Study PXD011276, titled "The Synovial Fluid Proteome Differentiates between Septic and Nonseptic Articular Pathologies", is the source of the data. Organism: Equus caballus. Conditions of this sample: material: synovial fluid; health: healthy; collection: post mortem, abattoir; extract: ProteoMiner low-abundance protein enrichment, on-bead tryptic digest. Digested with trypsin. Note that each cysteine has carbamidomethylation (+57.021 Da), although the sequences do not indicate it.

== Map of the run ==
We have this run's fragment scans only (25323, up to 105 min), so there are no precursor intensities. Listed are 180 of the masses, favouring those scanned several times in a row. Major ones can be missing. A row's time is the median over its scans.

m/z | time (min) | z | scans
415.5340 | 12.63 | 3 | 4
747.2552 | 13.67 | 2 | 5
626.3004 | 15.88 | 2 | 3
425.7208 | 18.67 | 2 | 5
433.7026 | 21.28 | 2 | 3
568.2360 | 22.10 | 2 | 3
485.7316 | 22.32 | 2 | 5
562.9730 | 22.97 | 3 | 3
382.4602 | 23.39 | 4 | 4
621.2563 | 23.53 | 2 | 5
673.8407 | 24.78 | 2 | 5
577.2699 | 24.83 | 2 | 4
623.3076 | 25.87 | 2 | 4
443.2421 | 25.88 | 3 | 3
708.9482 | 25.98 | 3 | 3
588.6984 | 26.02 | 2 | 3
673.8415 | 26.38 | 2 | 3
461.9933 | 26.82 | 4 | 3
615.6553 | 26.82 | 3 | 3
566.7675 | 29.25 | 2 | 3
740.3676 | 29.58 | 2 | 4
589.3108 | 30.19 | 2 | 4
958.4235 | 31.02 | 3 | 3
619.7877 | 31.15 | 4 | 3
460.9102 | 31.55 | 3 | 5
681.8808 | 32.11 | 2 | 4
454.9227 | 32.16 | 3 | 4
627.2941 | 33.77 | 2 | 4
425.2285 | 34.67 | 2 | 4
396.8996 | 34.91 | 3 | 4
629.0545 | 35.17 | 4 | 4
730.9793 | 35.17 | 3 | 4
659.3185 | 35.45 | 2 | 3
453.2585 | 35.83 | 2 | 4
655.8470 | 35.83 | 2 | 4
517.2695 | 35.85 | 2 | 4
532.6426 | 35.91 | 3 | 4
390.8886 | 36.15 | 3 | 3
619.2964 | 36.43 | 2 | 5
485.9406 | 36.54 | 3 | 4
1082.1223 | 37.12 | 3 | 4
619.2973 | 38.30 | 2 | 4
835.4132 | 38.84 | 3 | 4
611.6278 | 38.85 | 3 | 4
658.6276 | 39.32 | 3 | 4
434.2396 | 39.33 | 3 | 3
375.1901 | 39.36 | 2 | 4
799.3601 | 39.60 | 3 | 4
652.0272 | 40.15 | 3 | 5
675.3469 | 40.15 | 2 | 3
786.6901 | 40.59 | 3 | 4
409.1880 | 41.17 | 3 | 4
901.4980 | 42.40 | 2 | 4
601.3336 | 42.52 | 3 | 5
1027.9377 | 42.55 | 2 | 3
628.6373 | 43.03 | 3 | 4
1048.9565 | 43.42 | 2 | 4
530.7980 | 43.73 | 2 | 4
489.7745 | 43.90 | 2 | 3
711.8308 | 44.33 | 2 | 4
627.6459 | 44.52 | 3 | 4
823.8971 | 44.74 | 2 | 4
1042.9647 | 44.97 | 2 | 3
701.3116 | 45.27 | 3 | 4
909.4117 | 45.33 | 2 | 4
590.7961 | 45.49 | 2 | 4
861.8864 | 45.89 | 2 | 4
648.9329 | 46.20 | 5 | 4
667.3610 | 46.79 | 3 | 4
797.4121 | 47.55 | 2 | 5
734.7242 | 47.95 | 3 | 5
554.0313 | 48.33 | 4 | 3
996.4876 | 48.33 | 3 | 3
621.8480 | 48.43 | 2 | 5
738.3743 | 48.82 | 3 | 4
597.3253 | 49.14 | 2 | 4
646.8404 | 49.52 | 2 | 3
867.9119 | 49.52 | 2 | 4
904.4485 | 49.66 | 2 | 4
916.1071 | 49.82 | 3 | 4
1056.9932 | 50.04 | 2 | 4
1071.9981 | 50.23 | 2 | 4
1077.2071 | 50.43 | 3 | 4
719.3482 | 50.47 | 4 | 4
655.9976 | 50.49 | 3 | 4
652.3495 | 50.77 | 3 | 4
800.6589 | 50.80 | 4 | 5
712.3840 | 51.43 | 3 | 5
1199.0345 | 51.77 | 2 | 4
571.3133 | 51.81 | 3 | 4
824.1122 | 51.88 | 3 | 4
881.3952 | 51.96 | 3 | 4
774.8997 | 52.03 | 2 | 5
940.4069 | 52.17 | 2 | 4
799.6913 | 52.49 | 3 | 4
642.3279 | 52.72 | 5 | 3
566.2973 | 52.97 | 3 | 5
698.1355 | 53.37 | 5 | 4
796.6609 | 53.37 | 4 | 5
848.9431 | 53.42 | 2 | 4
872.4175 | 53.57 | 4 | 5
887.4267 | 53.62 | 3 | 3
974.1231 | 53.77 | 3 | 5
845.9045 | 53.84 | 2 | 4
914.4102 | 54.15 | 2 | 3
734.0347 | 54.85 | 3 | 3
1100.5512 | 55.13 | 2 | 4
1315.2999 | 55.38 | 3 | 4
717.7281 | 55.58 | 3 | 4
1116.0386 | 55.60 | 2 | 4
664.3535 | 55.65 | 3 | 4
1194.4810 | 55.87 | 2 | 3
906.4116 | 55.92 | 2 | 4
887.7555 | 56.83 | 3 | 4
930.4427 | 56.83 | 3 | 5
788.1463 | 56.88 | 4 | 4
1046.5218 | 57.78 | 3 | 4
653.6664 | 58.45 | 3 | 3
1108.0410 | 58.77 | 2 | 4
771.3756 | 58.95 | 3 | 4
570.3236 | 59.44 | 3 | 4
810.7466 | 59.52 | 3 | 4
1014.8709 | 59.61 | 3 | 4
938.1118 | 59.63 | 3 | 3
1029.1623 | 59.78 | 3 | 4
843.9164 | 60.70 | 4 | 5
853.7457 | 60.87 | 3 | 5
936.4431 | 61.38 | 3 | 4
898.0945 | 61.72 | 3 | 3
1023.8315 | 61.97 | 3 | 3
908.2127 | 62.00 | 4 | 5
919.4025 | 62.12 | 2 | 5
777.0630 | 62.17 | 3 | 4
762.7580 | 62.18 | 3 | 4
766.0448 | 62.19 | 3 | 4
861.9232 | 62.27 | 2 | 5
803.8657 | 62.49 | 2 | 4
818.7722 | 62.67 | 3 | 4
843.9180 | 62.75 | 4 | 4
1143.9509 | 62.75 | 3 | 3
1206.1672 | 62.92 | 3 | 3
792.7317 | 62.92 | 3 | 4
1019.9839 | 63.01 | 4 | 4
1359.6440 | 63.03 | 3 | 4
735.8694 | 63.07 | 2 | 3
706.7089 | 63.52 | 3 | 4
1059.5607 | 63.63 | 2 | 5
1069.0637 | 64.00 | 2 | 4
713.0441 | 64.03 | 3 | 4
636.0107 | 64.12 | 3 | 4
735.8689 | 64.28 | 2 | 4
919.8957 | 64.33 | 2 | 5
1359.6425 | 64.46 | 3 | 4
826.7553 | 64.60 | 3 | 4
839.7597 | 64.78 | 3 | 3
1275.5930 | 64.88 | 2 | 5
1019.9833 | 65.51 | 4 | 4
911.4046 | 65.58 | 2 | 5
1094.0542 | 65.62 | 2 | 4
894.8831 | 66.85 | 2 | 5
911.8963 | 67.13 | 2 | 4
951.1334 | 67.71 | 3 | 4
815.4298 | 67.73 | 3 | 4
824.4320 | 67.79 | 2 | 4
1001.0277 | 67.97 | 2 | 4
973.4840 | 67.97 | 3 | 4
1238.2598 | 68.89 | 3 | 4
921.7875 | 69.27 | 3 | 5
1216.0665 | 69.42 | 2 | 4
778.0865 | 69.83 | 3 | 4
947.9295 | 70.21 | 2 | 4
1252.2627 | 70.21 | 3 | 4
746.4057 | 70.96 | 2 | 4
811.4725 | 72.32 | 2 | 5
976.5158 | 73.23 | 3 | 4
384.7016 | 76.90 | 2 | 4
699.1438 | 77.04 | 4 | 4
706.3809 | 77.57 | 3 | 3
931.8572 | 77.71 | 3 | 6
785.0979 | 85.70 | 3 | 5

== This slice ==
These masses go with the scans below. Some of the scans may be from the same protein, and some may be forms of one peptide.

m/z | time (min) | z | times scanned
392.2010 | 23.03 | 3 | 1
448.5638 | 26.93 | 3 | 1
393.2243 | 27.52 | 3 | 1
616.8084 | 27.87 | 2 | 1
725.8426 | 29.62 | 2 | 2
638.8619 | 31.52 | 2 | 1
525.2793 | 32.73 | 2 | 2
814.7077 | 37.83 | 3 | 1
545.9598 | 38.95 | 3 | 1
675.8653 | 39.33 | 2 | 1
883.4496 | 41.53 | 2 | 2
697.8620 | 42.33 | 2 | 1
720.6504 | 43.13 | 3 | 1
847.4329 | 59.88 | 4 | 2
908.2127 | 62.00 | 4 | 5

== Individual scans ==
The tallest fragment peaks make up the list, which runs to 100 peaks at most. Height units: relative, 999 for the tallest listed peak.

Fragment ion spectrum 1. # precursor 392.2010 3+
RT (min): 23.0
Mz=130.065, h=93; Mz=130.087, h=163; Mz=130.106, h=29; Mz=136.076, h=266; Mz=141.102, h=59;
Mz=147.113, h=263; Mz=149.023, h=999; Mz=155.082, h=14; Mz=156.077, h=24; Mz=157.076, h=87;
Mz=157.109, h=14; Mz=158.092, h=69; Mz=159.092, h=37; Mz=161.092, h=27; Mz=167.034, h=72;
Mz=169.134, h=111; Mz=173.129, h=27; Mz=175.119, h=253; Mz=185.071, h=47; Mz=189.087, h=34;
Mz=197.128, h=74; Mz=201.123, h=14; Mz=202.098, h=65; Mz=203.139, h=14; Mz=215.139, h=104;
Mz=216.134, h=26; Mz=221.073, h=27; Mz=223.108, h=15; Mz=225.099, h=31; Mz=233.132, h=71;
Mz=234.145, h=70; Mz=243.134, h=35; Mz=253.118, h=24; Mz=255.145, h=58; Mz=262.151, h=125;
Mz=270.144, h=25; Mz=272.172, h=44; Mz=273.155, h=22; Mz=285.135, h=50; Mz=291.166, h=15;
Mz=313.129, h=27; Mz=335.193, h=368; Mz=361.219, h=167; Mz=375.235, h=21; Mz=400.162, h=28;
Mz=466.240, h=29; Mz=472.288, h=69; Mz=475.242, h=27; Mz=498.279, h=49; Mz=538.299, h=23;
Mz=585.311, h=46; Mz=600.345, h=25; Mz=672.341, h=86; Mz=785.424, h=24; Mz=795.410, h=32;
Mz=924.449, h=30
Interpretation: M[+15.9949]LELSSHVSR - very high
From: Alpha-2-macroglobulin (A2M, F6QAD8)
Matched peaks: y1-H2O = 157.109 | y1-NH3 = 158.092 | y1 = 175.119 | b2-CH4SO = 197.128 | a2 = 233.132 | y2 = 262.151 | y3 = 361.219 | y4 = 498.279 | y5 = 585.311 | y6 = 672.341 | y7 = 785.424

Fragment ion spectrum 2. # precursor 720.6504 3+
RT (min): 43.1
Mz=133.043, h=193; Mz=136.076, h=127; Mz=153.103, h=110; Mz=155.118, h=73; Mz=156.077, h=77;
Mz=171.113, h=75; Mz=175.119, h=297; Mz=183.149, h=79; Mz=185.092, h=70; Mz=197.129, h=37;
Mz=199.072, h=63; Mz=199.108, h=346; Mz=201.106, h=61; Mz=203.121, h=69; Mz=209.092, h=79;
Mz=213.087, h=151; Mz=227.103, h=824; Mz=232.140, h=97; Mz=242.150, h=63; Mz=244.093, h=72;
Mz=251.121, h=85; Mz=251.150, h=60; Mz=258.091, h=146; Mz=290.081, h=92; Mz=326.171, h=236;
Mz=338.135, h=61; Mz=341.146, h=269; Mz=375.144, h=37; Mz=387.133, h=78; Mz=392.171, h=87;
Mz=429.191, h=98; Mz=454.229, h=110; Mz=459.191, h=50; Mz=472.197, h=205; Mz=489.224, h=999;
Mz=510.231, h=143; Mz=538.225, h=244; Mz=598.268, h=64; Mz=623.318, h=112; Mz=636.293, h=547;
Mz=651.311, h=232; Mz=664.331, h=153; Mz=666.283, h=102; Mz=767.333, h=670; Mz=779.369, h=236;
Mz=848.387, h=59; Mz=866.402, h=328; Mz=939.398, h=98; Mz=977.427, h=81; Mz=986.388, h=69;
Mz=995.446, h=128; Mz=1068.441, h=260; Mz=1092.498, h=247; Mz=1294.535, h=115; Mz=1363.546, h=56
Interpretation: LGDDHLQCEPEVMFPCGR - very high
From: Vitamin K-dependent protein C (PROC, A0A3Q2HDL4)
Matched peaks: imm C(cam) = 133.043 | b2-H2O = 153.103 | b2 = 171.113 | y1 = 175.119 | int(EP-CO) = 199.108 | int(EP-H2O) = 209.092 | int(EP) = 227.103 | y2 = 232.140 | int(LQ) = 242.150 | int(HL) = 251.150 | int(PC) = 258.091 | int(CE) = 290.081 | int(PEV) = 326.171 | y3-NH3 = 375.144 | int(CEP) = 387.133 | y3 = 392.171 | y4-NH3 = 472.197 | y4 = 489.224 | a5 = 510.231 | b5 = 538.225 | a6 = 623.318 | y5 = 636.293 | b6 = 651.311 | y6 = 767.333 | b7 = 779.369 | y7 = 866.402 | b8 = 939.398 | y8-H2O = 977.427 | y8 = 995.446 | b9 = 1068.441 | y9 = 1092.498 | b11 = 1294.535

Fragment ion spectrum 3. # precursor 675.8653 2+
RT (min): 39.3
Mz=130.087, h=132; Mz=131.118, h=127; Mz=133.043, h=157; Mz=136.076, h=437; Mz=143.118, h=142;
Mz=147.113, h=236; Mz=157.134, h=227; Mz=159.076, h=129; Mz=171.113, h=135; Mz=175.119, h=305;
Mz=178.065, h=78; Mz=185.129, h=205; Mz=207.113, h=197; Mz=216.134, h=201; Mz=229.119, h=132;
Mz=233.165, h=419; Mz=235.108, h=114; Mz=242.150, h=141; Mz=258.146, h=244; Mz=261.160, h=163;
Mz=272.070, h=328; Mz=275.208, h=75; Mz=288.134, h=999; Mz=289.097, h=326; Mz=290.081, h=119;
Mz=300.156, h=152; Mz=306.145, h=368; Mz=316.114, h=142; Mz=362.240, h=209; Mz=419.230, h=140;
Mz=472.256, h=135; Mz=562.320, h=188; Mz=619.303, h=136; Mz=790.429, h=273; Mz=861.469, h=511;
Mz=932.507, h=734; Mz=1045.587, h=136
Interpretation: LLTLYQEATGNK - high
From: RAS guanyl-releasing protein 4 (RASGRP4, F6YVT0)
Matched peaks: y1-NH3 = 130.087 | imm Y = 136.076 | y1 = 147.113 | y2 = 261.160 | y4 = 419.230 | y5-H2O = 472.256 | y6 = 619.303 | b7 = 861.469 | b8 = 932.507

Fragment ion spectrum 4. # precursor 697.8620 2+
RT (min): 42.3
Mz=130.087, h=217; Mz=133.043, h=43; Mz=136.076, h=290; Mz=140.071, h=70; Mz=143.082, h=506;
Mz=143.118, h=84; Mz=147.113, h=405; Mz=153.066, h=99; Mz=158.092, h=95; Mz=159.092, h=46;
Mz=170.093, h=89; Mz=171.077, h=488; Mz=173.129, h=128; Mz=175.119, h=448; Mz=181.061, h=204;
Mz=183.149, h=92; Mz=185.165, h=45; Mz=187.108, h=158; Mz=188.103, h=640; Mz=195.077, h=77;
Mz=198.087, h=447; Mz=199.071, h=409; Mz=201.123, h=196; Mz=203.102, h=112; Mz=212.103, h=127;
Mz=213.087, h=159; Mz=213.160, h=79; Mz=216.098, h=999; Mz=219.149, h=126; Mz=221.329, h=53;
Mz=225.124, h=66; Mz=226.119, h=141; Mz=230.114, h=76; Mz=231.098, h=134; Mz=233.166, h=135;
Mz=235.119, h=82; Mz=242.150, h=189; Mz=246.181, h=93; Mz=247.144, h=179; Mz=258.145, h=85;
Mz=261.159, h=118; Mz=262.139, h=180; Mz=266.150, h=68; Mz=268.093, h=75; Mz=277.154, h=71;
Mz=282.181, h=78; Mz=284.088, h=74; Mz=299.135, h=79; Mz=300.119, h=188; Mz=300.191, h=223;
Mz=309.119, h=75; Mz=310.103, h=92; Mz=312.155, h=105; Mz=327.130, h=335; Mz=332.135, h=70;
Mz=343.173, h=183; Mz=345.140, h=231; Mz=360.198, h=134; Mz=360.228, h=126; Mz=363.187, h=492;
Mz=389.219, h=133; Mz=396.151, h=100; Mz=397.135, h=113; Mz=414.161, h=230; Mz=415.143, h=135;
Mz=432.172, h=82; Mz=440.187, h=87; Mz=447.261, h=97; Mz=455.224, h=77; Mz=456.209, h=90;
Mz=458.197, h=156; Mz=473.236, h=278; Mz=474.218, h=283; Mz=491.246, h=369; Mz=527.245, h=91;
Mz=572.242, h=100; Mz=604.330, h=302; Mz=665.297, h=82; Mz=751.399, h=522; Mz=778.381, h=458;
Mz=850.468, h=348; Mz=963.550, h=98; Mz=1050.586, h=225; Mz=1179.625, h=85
Interpretation: NTESLVFIQTDK - very high
From: Alpha-2-macroglobulin (A2M, F6QAD8)
Matched peaks: y1-NH3 = 130.087 | y1 = 147.113 | int(SL-CO) = 173.129 | int(LV-CO) = 185.165 | a2 = 188.103 | b2-H2O = 198.087 | b2-NH3 = 199.071 | int(SL) = 201.123 | int(TE-CO) = 203.102 | int(QT-H2O) = 212.103 | int(TE-H2O) = 213.087 | int(LV) = 213.160 | b2 = 216.098 | int(VF-CO) = 219.149 | int(QT) = 230.114 | int(TE) = 231.098 | int(FI-CO) = 233.166 | int(IQ) = 242.150 | int(VF) = 247.144 | int(FI) = 261.159 | y2 = 262.139 | int(SLV-H2O) = 282.181 | int(SLV) = 300.191 | b3-H2O = 327.130 | b3 = 345.140 | int(LVF) = 360.228 | y3 = 363.187 | int(FIQ) = 389.219 | b4-H2O = 414.161 | b4-NH3 = 415.143 | b4 = 432.172 | int(SLVF) = 447.261 | y4-H2O = 473.236 | y4-NH3 = 474.218 | y4 = 491.246 | b5-H2O = 527.245 | y5 = 604.330 | y6 = 751.399 | y7 = 850.468 | y8 = 963.550 | y9 = 1050.586 | y10 = 1179.625

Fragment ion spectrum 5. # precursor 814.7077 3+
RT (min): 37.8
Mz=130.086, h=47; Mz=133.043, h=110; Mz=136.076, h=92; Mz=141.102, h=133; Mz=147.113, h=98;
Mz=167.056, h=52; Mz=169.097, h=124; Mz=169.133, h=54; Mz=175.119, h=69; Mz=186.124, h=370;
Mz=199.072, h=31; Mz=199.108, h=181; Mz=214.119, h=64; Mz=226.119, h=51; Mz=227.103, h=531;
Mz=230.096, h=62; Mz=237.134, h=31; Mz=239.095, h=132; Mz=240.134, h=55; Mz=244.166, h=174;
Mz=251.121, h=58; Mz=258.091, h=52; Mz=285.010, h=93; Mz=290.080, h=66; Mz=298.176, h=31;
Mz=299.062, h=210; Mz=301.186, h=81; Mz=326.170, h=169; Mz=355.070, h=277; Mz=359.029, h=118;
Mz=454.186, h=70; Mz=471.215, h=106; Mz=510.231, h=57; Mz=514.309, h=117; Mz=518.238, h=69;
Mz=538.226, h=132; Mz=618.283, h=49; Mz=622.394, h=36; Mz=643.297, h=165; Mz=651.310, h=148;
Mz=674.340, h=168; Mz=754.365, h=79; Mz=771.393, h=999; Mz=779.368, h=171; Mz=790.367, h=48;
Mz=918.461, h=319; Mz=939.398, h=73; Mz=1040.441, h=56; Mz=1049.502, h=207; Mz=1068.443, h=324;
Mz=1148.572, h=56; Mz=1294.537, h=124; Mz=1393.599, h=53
Relative to scan 2, this peptide measures about 282.17 Da heavier. Shared peaks include scan 2's b5, b6, b7, b8, b9 and b11. Moved by the same mass: scan 2's y2 to 514.309 (y5 here), y3 to 674.340 (y6 here), y4 to 771.393 (y7 here), y5 to 918.461 (y8 here), y6 to 1049.502 (y9 here).
Interpretation: LGDDHLQCEPEVMFPCGRPGK - very high
From: Vitamin K-dependent protein C (PROC, A0A3Q2HDL4)
Matched peaks: y1-NH3 = 130.086 | imm C(cam) = 133.043 | y1 = 147.113 | y2-H2O = 186.124 | int(EP-CO) = 199.108 | int(EP) = 227.103 | int(PC-CO) = 230.096 | int(PC) = 258.091 | int(CE) = 290.080 | y3 = 301.186 | int(PEV) = 326.170 | int(PCGR) = 471.215 | a5 = 510.231 | y5 = 514.309 | b5 = 538.226 | b6 = 651.310 | y6 = 674.340 | y7-NH3 = 754.365 | y7 = 771.393 | b7 = 779.368 | y8 = 918.461 | b8 = 939.398 | a9 = 1040.441 | y9 = 1049.502 | b9 = 1068.443 | y10 = 1148.572 | b11 = 1294.537 | b12 = 1393.599

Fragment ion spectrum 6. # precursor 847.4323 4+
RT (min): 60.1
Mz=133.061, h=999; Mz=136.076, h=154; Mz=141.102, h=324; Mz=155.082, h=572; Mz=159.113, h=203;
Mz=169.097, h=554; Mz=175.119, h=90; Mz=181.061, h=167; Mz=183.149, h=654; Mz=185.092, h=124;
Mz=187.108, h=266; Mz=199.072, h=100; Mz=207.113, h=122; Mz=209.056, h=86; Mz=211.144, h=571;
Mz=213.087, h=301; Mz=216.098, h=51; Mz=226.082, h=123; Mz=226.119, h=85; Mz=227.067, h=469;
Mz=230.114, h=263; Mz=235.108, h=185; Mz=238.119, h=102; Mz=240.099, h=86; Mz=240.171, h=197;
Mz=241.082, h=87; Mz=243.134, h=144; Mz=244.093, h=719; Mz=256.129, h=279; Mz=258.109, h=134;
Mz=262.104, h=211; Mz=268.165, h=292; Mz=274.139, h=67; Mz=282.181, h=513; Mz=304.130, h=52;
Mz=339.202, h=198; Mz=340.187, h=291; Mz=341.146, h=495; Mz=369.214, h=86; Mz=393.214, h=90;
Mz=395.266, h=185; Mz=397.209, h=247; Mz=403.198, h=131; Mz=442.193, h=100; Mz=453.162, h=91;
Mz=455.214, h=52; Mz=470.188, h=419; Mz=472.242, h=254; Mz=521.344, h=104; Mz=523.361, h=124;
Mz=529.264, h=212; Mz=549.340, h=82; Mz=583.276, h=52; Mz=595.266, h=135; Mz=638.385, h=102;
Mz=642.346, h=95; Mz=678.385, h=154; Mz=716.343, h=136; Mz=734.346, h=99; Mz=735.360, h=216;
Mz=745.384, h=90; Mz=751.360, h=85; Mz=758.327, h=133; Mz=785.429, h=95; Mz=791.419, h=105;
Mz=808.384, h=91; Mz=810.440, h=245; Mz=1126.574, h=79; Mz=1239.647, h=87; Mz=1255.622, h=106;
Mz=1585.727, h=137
Interpretation: VSSFFSTLKEESQDKPLALPDQEPALGPLEN - high
From: Apolipoprotein A-IV (APOA4, A0A5F5PEE6)
Matched peaks: y1 = 133.061 | a2 = 159.113 | b2-H2O = 169.097 | b2 = 187.108 | y2-H2O = 244.093 | b3-H2O = 256.129 | y2 = 262.104 | int(LGP) = 268.165 | b3 = 274.139 | int(PLA) = 282.181 | int(PALG) = 339.202 | int(PLE) = 340.187 | int(PDQ) = 341.146 | int(PLAL) = 395.266 | int(ALPD) = 397.209 | b4-H2O = 403.198 | y4-NH3 = 455.214 | int(PDQE) = 470.188 | y4 = 472.242 | y5 = 529.264 | int(PALGPL) = 549.340 | y6 = 642.346 | y8 = 810.440 | b10 = 1126.574 | b11 = 1255.622 | b14 = 1585.727

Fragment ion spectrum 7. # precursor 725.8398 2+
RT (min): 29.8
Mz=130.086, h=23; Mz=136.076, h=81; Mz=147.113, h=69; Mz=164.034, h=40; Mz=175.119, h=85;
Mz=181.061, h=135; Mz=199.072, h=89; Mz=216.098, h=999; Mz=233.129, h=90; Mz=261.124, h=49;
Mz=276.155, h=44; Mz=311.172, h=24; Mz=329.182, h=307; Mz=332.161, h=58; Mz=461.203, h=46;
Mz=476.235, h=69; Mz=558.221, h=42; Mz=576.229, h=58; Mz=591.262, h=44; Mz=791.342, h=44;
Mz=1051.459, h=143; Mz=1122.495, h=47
Interpretation: SQLAPYAEDAQ[+0.9840]EK - very high
From: Apolipoprotein A-IV (APOA4, A0A5F5PEE6)
Matched peaks: y1-NH3 = 130.086 | imm Y = 136.076 | y1 = 147.113 | b2-NH3 = 199.072 | b2 = 216.098 | int(PY-CO) = 233.129 | int(PY) = 261.124 | y2 = 276.155 | b3-H2O = 311.172 | b3 = 329.182 | int(APY) = 332.161 | int(PYAE) = 461.203 | y4 = 476.235 | int(PYAED) = 576.229 | y5 = 591.262 | y7 = 791.342 | y9 = 1051.459 | y10 = 1122.495

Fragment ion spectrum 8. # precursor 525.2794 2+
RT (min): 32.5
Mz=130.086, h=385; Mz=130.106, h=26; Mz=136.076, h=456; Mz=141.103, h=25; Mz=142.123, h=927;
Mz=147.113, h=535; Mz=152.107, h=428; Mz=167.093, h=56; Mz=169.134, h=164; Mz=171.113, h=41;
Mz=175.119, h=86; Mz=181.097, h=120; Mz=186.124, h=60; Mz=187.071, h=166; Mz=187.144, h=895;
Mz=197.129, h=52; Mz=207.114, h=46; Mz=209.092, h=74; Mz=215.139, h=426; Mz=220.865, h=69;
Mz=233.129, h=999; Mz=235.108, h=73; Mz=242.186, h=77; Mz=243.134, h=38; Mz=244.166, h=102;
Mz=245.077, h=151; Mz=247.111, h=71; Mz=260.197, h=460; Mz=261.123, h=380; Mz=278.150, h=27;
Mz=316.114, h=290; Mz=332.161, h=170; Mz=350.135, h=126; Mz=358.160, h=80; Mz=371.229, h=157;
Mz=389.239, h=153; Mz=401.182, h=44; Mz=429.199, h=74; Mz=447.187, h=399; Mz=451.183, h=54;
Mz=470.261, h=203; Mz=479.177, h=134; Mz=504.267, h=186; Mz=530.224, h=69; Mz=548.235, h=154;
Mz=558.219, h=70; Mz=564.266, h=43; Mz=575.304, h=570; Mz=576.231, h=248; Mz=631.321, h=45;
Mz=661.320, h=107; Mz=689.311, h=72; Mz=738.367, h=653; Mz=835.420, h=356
Interpretation: LTPYADELK - very high
From: Apolipoprotein A-IV (APOA4, A0A5F5PEE6)
Matched peaks: y1-NH3 = 130.086 | imm Y = 136.076 | y1 = 147.113 | int(AD) = 187.071 | a2 = 187.144 | b2-H2O = 197.129 | int(YA-CO) = 207.114 | b2 = 215.139 | int(PY-CO) = 233.129 | int(YA) = 235.108 | y2-H2O = 242.186 | int(EL) = 243.134 | int(DE) = 245.077 | y2 = 260.197 | int(PY) = 261.123 | int(ADE) = 316.114 | int(PYA) = 332.161 | int(YAD) = 350.135 | int(DEL) = 358.160 | y3-H2O = 371.229 | y3 = 389.239 | int(ADEL) = 429.199 | int(PYAD) = 447.187 | int(YADE) = 479.177 | y4 = 504.267 | y5 = 575.304 | int(PYADE) = 576.231 | b6 = 661.320 | int(PYADEL) = 689.311 | y6 = 738.367 | y7 = 835.420

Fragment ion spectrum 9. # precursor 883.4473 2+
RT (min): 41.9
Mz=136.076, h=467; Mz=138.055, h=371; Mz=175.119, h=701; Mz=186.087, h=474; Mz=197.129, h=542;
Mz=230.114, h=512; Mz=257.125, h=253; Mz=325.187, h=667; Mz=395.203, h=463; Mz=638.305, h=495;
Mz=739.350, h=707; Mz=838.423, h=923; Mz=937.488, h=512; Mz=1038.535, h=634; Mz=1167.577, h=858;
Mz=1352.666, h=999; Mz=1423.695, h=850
Interpretation: LTQAGQETVVTGWGYR - very high
From: Vitamin K-dependent protein C (PROC, A0A3Q2HDL4)
Matched peaks: imm Y = 136.076 | y1 = 175.119 | int(GQ) = 186.087 | b2-H2O = 197.129 | int(TQ) = 230.114 | int(QAG) = 257.125 | b3-H2O = 325.187 | y3 = 395.203 | y5 = 638.305 | y6 = 739.350 | y7 = 838.423 | y8 = 937.488 | y9 = 1038.535 | y10 = 1167.577 | y12 = 1352.666 | y13 = 1423.695

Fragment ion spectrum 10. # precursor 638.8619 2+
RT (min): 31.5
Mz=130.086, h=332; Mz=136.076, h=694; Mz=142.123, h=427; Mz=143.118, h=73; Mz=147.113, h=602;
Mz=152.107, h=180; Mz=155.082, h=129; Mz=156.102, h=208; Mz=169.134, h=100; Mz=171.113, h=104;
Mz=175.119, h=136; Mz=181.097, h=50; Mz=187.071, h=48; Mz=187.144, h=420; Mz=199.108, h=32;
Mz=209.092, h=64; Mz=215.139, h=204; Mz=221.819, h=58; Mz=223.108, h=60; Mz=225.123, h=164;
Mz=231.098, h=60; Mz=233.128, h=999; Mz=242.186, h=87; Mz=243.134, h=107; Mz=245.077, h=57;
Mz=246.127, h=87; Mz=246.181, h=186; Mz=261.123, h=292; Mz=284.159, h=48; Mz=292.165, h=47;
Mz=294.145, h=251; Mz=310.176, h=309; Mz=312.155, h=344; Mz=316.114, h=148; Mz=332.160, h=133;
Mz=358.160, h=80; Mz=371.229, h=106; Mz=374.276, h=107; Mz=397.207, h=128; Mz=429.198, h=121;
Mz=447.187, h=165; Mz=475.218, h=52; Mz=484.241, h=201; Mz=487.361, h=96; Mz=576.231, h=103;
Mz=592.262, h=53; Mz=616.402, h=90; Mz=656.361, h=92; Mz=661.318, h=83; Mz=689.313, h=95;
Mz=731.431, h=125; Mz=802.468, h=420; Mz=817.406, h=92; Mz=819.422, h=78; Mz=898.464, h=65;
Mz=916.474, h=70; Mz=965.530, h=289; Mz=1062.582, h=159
Compared with scan 8, this peptide measures about 227.16 Da heavier. Recurring here: that scan's b2, b6 and y1. Shifted by that mass: that scan's y2 to 487.361 (y4 here), y3 to 616.402 (y5 here), y4 to 731.431 (y6 here), y5 to 802.468 (y7 here), y6 to 965.530 (y8 here).
Interpretation: LTPYADELKVK - very high
From: Apolipoprotein A-IV (APOA4, A0A5F5PEE6)
Matched peaks: y1-NH3 = 130.086 | imm Y = 136.076 | y1 = 147.113 | a2 = 187.144 | b2 = 215.139 | y2 = 246.181 | int(ADE) = 316.114 | int(PYA) = 332.160 | int(DEL) = 358.160 | int(ELK) = 371.229 | y3 = 374.276 | int(ADEL) = 429.198 | int(PYAD) = 447.187 | y4 = 487.361 | int(PYADE) = 576.231 | y5 = 616.402 | b6 = 661.318 | int(PYADEL) = 689.313 | y6 = 731.431 | y7 = 802.468 | y8 = 965.530 | y9 = 1062.582

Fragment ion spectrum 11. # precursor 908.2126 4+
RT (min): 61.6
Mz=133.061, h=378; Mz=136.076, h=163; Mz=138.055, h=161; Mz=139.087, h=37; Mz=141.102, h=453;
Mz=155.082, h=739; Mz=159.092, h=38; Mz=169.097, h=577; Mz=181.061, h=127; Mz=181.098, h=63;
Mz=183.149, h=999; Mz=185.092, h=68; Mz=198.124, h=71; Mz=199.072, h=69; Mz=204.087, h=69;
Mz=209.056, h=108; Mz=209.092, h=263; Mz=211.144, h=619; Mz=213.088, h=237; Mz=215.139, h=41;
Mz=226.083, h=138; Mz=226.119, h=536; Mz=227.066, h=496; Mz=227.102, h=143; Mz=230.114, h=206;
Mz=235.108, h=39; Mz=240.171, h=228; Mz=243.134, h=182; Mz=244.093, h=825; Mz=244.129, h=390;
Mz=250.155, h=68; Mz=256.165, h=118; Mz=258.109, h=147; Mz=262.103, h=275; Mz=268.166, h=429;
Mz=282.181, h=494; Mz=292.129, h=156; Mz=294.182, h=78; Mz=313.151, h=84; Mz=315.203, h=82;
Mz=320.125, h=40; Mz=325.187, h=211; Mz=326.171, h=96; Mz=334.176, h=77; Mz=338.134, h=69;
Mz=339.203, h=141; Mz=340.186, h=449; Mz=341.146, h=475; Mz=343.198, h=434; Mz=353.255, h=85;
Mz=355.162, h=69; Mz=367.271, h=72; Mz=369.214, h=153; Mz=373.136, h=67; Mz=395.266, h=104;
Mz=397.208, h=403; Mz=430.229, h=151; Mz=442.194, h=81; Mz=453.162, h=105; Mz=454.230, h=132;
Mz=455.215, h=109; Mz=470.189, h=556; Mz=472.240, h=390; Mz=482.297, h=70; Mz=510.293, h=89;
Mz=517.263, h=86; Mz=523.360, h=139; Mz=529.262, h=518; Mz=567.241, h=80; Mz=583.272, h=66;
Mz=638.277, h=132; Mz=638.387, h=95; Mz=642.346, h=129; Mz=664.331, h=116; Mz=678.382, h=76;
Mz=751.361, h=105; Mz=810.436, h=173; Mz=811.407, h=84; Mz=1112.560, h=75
Relative to scan 6, the neutral mass is about 243.12 Da heavier. The peaks in common include scan 6's y1, y2, y4, y5, y6 and y8. Moved by the same mass: that scan's b2 to 430.229 (b4 here), b3 to 517.263 (b5 here).
Interpretation: DKVSSFFSTLKEESQDKPLALPDQEPALGPLEN - high
From: Apolipoprotein A-IV (APOA4, A0A5F5PEE6)
Matched peaks: y1 = 133.061 | b2-H2O = 226.119 | b2-NH3 = 227.102 | y2-H2O = 244.093 | b2 = 244.129 | y2 = 262.103 | int(LGP) = 268.166 | int(PLA) = 282.181 | a3 = 315.203 | b3-H2O = 325.187 | b3-NH3 = 326.171 | int(PALG) = 339.203 | int(PLE) = 340.186 | int(PDQ) = 341.146 | b3 = 343.198 | int(QEP) = 355.162 | int(DQE) = 373.136 | int(PLAL) = 395.266 | int(ALPD) = 397.208 | b4 = 430.229 | y4-H2O = 454.230 | y4-NH3 = 455.215 | int(PDQE) = 470.189 | y4 = 472.240 | b5 = 517.263 | y5 = 529.262 | int(PDQEP) = 567.241 | int(PDQEPA) = 638.277 | y6 = 642.346 | b6 = 664.331 | y8 = 810.436 | b10 = 1112.560

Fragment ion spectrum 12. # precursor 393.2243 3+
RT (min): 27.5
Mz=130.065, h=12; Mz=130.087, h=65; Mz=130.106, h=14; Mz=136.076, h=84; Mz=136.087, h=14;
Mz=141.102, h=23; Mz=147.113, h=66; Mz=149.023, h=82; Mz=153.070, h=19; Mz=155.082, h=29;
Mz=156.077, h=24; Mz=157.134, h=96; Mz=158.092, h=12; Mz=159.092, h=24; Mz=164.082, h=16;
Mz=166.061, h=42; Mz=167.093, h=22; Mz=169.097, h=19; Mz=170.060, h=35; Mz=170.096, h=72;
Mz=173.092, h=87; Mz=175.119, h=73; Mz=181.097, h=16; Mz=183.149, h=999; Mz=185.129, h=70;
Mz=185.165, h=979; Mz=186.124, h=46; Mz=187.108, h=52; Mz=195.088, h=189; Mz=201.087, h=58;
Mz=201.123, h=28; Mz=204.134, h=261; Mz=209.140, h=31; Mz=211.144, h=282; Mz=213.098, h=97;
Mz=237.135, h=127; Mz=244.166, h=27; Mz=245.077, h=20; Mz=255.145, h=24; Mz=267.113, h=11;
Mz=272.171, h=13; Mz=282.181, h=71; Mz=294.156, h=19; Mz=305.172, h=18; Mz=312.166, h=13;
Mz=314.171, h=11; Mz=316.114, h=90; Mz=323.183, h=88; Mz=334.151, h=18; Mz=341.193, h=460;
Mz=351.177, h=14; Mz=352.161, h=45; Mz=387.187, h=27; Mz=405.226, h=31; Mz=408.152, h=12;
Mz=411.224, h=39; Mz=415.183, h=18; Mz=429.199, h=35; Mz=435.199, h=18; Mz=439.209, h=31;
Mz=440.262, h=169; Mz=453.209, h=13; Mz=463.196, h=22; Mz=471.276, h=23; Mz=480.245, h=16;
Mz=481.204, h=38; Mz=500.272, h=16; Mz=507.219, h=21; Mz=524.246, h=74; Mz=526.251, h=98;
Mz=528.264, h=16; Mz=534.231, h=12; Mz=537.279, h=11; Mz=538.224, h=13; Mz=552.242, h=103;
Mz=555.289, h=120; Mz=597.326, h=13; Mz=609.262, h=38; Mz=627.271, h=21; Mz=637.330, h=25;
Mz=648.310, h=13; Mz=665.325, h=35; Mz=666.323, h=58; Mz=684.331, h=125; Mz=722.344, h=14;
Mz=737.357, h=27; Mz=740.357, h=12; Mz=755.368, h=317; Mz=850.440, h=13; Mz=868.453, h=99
Interpretation: LVPLAEDVHGK - very high
From: Apolipoprotein A-IV (APOA4, A0A5F5PEE6)
Matched peaks: y1-NH3 = 130.087 | y1 = 147.113 | int(LA-CO) = 157.134 | int(HG-CO) = 167.093 | int(AE-CO) = 173.092 | int(PL-CO) = 183.149 | int(LA) = 185.129 | a2 = 185.165 | y2-H2O = 186.124 | y2-NH3 = 187.108 | int(HG) = 195.088 | int(AE) = 201.087 | y2 = 204.134 | int(VH-CO) = 209.140 | int(PL) = 211.144 | int(VH) = 237.135 | int(ED) = 245.077 | int(PLA) = 282.181 | int(VHG) = 294.156 | int(LAE) = 314.171 | int(AED) = 316.114 | y3-H2O = 323.183 | y3 = 341.193 | int(DVH) = 352.161 | int(PLAE) = 411.224 | int(AEDV) = 415.183 | int(LAED) = 429.199 | y4 = 440.262 | int(EDVH) = 481.204 | int(PLAED) = 526.251 | y5-H2O = 537.279 | y5 = 555.289 | y6-H2O = 666.323 | y6 = 684.331 | y7-H2O = 737.357 | y7 = 755.368 | y8-H2O = 850.440 | y8 = 868.453

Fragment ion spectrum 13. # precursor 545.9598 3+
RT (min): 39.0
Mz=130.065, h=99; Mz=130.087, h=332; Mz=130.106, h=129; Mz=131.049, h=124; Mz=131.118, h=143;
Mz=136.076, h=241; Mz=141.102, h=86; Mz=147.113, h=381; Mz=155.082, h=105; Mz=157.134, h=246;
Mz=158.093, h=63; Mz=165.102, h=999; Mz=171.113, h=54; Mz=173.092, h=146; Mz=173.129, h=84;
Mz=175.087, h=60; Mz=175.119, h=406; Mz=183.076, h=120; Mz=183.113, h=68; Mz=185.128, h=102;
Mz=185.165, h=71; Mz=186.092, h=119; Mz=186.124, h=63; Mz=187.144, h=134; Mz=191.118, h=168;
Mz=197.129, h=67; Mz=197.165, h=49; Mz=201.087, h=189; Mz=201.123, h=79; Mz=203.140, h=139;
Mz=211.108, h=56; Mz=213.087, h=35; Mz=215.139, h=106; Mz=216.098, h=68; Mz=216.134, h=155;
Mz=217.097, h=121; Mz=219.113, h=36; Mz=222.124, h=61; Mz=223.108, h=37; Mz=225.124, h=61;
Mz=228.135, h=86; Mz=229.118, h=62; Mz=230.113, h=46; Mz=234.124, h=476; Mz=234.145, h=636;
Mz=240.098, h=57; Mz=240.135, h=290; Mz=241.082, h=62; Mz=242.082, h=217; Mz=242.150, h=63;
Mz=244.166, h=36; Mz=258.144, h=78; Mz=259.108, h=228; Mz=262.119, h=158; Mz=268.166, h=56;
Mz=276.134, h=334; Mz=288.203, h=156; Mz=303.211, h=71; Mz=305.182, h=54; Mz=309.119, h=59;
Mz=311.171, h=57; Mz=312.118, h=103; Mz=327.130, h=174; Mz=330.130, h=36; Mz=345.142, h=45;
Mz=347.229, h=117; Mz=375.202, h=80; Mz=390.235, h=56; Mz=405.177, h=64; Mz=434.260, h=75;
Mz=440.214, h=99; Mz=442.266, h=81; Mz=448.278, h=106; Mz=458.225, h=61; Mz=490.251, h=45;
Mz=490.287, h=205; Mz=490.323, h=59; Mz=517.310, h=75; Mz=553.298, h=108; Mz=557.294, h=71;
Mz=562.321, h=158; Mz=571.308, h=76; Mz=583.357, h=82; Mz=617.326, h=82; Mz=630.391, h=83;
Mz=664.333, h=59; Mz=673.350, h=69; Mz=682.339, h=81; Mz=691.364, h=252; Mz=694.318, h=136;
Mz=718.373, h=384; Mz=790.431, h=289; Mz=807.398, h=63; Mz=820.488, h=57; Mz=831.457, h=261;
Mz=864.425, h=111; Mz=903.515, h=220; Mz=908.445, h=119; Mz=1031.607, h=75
Interpretation: FQEAEKLVENTLSK - moderate
Matched peaks: y1-NH3 = 130.087 | y1 = 147.113 | y2-H2O = 216.134 | y2 = 234.145 | b2-NH3 = 259.108 | b2 = 276.134 | int(EAE-H2O) = 312.118 | int(ENT-H2O) = 327.130 | int(EAE) = 330.130 | int(ENT) = 345.142 | y3 = 347.229 | b3 = 405.177 | int(AEKL) = 442.266 | y4 = 448.278 | int(EAEK) = 458.225 | y5 = 562.321 | y6-H2O = 673.350 | y6 = 691.364 | y7 = 790.431 | y8 = 903.515 | y9 = 1031.607

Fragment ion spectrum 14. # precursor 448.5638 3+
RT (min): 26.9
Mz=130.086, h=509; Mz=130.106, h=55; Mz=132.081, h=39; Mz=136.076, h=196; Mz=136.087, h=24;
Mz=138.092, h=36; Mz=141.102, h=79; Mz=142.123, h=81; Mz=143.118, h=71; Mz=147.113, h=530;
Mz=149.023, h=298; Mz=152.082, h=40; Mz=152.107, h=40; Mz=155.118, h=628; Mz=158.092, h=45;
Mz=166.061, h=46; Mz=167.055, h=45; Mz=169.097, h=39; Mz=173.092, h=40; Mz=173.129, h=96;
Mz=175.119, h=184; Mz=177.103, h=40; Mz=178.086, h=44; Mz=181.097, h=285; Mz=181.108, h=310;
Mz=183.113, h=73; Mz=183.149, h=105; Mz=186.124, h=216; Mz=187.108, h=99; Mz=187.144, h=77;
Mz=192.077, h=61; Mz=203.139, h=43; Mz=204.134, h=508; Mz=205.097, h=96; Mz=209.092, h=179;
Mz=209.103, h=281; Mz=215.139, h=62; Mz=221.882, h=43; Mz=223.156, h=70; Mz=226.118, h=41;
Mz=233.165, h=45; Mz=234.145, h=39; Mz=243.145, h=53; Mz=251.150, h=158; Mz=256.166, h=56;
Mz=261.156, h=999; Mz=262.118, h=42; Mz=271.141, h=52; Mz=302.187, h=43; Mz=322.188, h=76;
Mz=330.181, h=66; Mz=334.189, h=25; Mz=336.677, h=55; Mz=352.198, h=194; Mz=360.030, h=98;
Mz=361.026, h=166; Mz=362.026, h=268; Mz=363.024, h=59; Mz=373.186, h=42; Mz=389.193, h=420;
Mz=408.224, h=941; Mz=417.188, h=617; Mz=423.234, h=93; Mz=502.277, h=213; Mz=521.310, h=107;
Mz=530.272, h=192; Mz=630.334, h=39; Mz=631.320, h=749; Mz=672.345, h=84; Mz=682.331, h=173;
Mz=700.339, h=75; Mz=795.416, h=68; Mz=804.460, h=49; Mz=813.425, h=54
Interpretation: no confident match

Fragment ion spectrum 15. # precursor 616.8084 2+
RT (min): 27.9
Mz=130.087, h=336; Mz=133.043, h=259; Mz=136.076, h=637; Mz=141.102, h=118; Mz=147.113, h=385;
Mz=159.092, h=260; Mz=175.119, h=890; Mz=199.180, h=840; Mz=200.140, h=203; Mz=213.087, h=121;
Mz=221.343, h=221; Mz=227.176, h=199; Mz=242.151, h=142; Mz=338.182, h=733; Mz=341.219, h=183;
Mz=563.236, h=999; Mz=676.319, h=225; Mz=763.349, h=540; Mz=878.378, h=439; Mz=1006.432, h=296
Interpretation: ILQDSLGGNCR - very high
From: Kinesin-like protein (KIF5B, A0A9L0RR41)
Matched peaks: imm C(cam) = 133.043 | y1 = 175.119 | a2 = 199.180 | b2 = 227.176 | int(LQ) = 242.151 | y5 = 563.236 | y6 = 676.319 | y7 = 763.349 | y8 = 878.378 | y9 = 1006.432

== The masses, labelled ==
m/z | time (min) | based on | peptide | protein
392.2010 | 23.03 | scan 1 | M[+15.9949]LELSSHVSR | A2M
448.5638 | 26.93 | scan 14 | unlabelled | -
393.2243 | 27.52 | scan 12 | LVPLAEDVHGK | APOA4
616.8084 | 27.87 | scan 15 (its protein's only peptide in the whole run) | ILQDSLGGNCR | KIF5B (rests on one peptide)
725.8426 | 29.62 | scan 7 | SQLAPYAEDAQ[+0.9840]EK | APOA4
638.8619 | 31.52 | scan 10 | LTPYADELKVK | APOA4
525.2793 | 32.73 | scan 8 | LTPYADELK | APOA4
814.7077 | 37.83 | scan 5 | LGDDHLQCEPEVMFPCGRPGK | PROC
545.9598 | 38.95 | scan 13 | FQEAEKLVENTLSK (uncertain) | -
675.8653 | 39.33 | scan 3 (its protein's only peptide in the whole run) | LLTLYQEATGNK | RASGRP4 (rests on one peptide)
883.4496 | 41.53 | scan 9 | LTQAGQETVVTGWGYR | PROC
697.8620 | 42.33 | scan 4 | NTESLVFIQTDK | A2M
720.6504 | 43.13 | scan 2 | LGDDHLQCEPEVMFPCGR | PROC
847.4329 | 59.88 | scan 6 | VSSFFSTLKEESQDKPLALPDQEPALGPLEN | APOA4
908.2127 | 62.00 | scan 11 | DKVSSFFSTLKEESQDKPLALPDQEPALGPLEN | APOA4

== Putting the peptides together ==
- Scans 1 and 4: 2 peptides of Alpha-2-macroglobulin (A2M, F6QAD8). These scans cover residues 124-135 and 1393-1402 of its 1467 residues.
- Scans 2, 5 and 9: 3 peptides of Vitamin K-dependent protein C (PROC, A0A3Q2HDL4). These scans cover residues 190-210 and 351-366 of its 478 residues.
- Scans 6, 7, 8, 10, 11 and 12: 6 peptides of Apolipoprotein A-IV (APOA4, A0A5F5PEE6). These scans cover residues 201-211, 221-233, 267-277 and 349-381 of its 381 residues.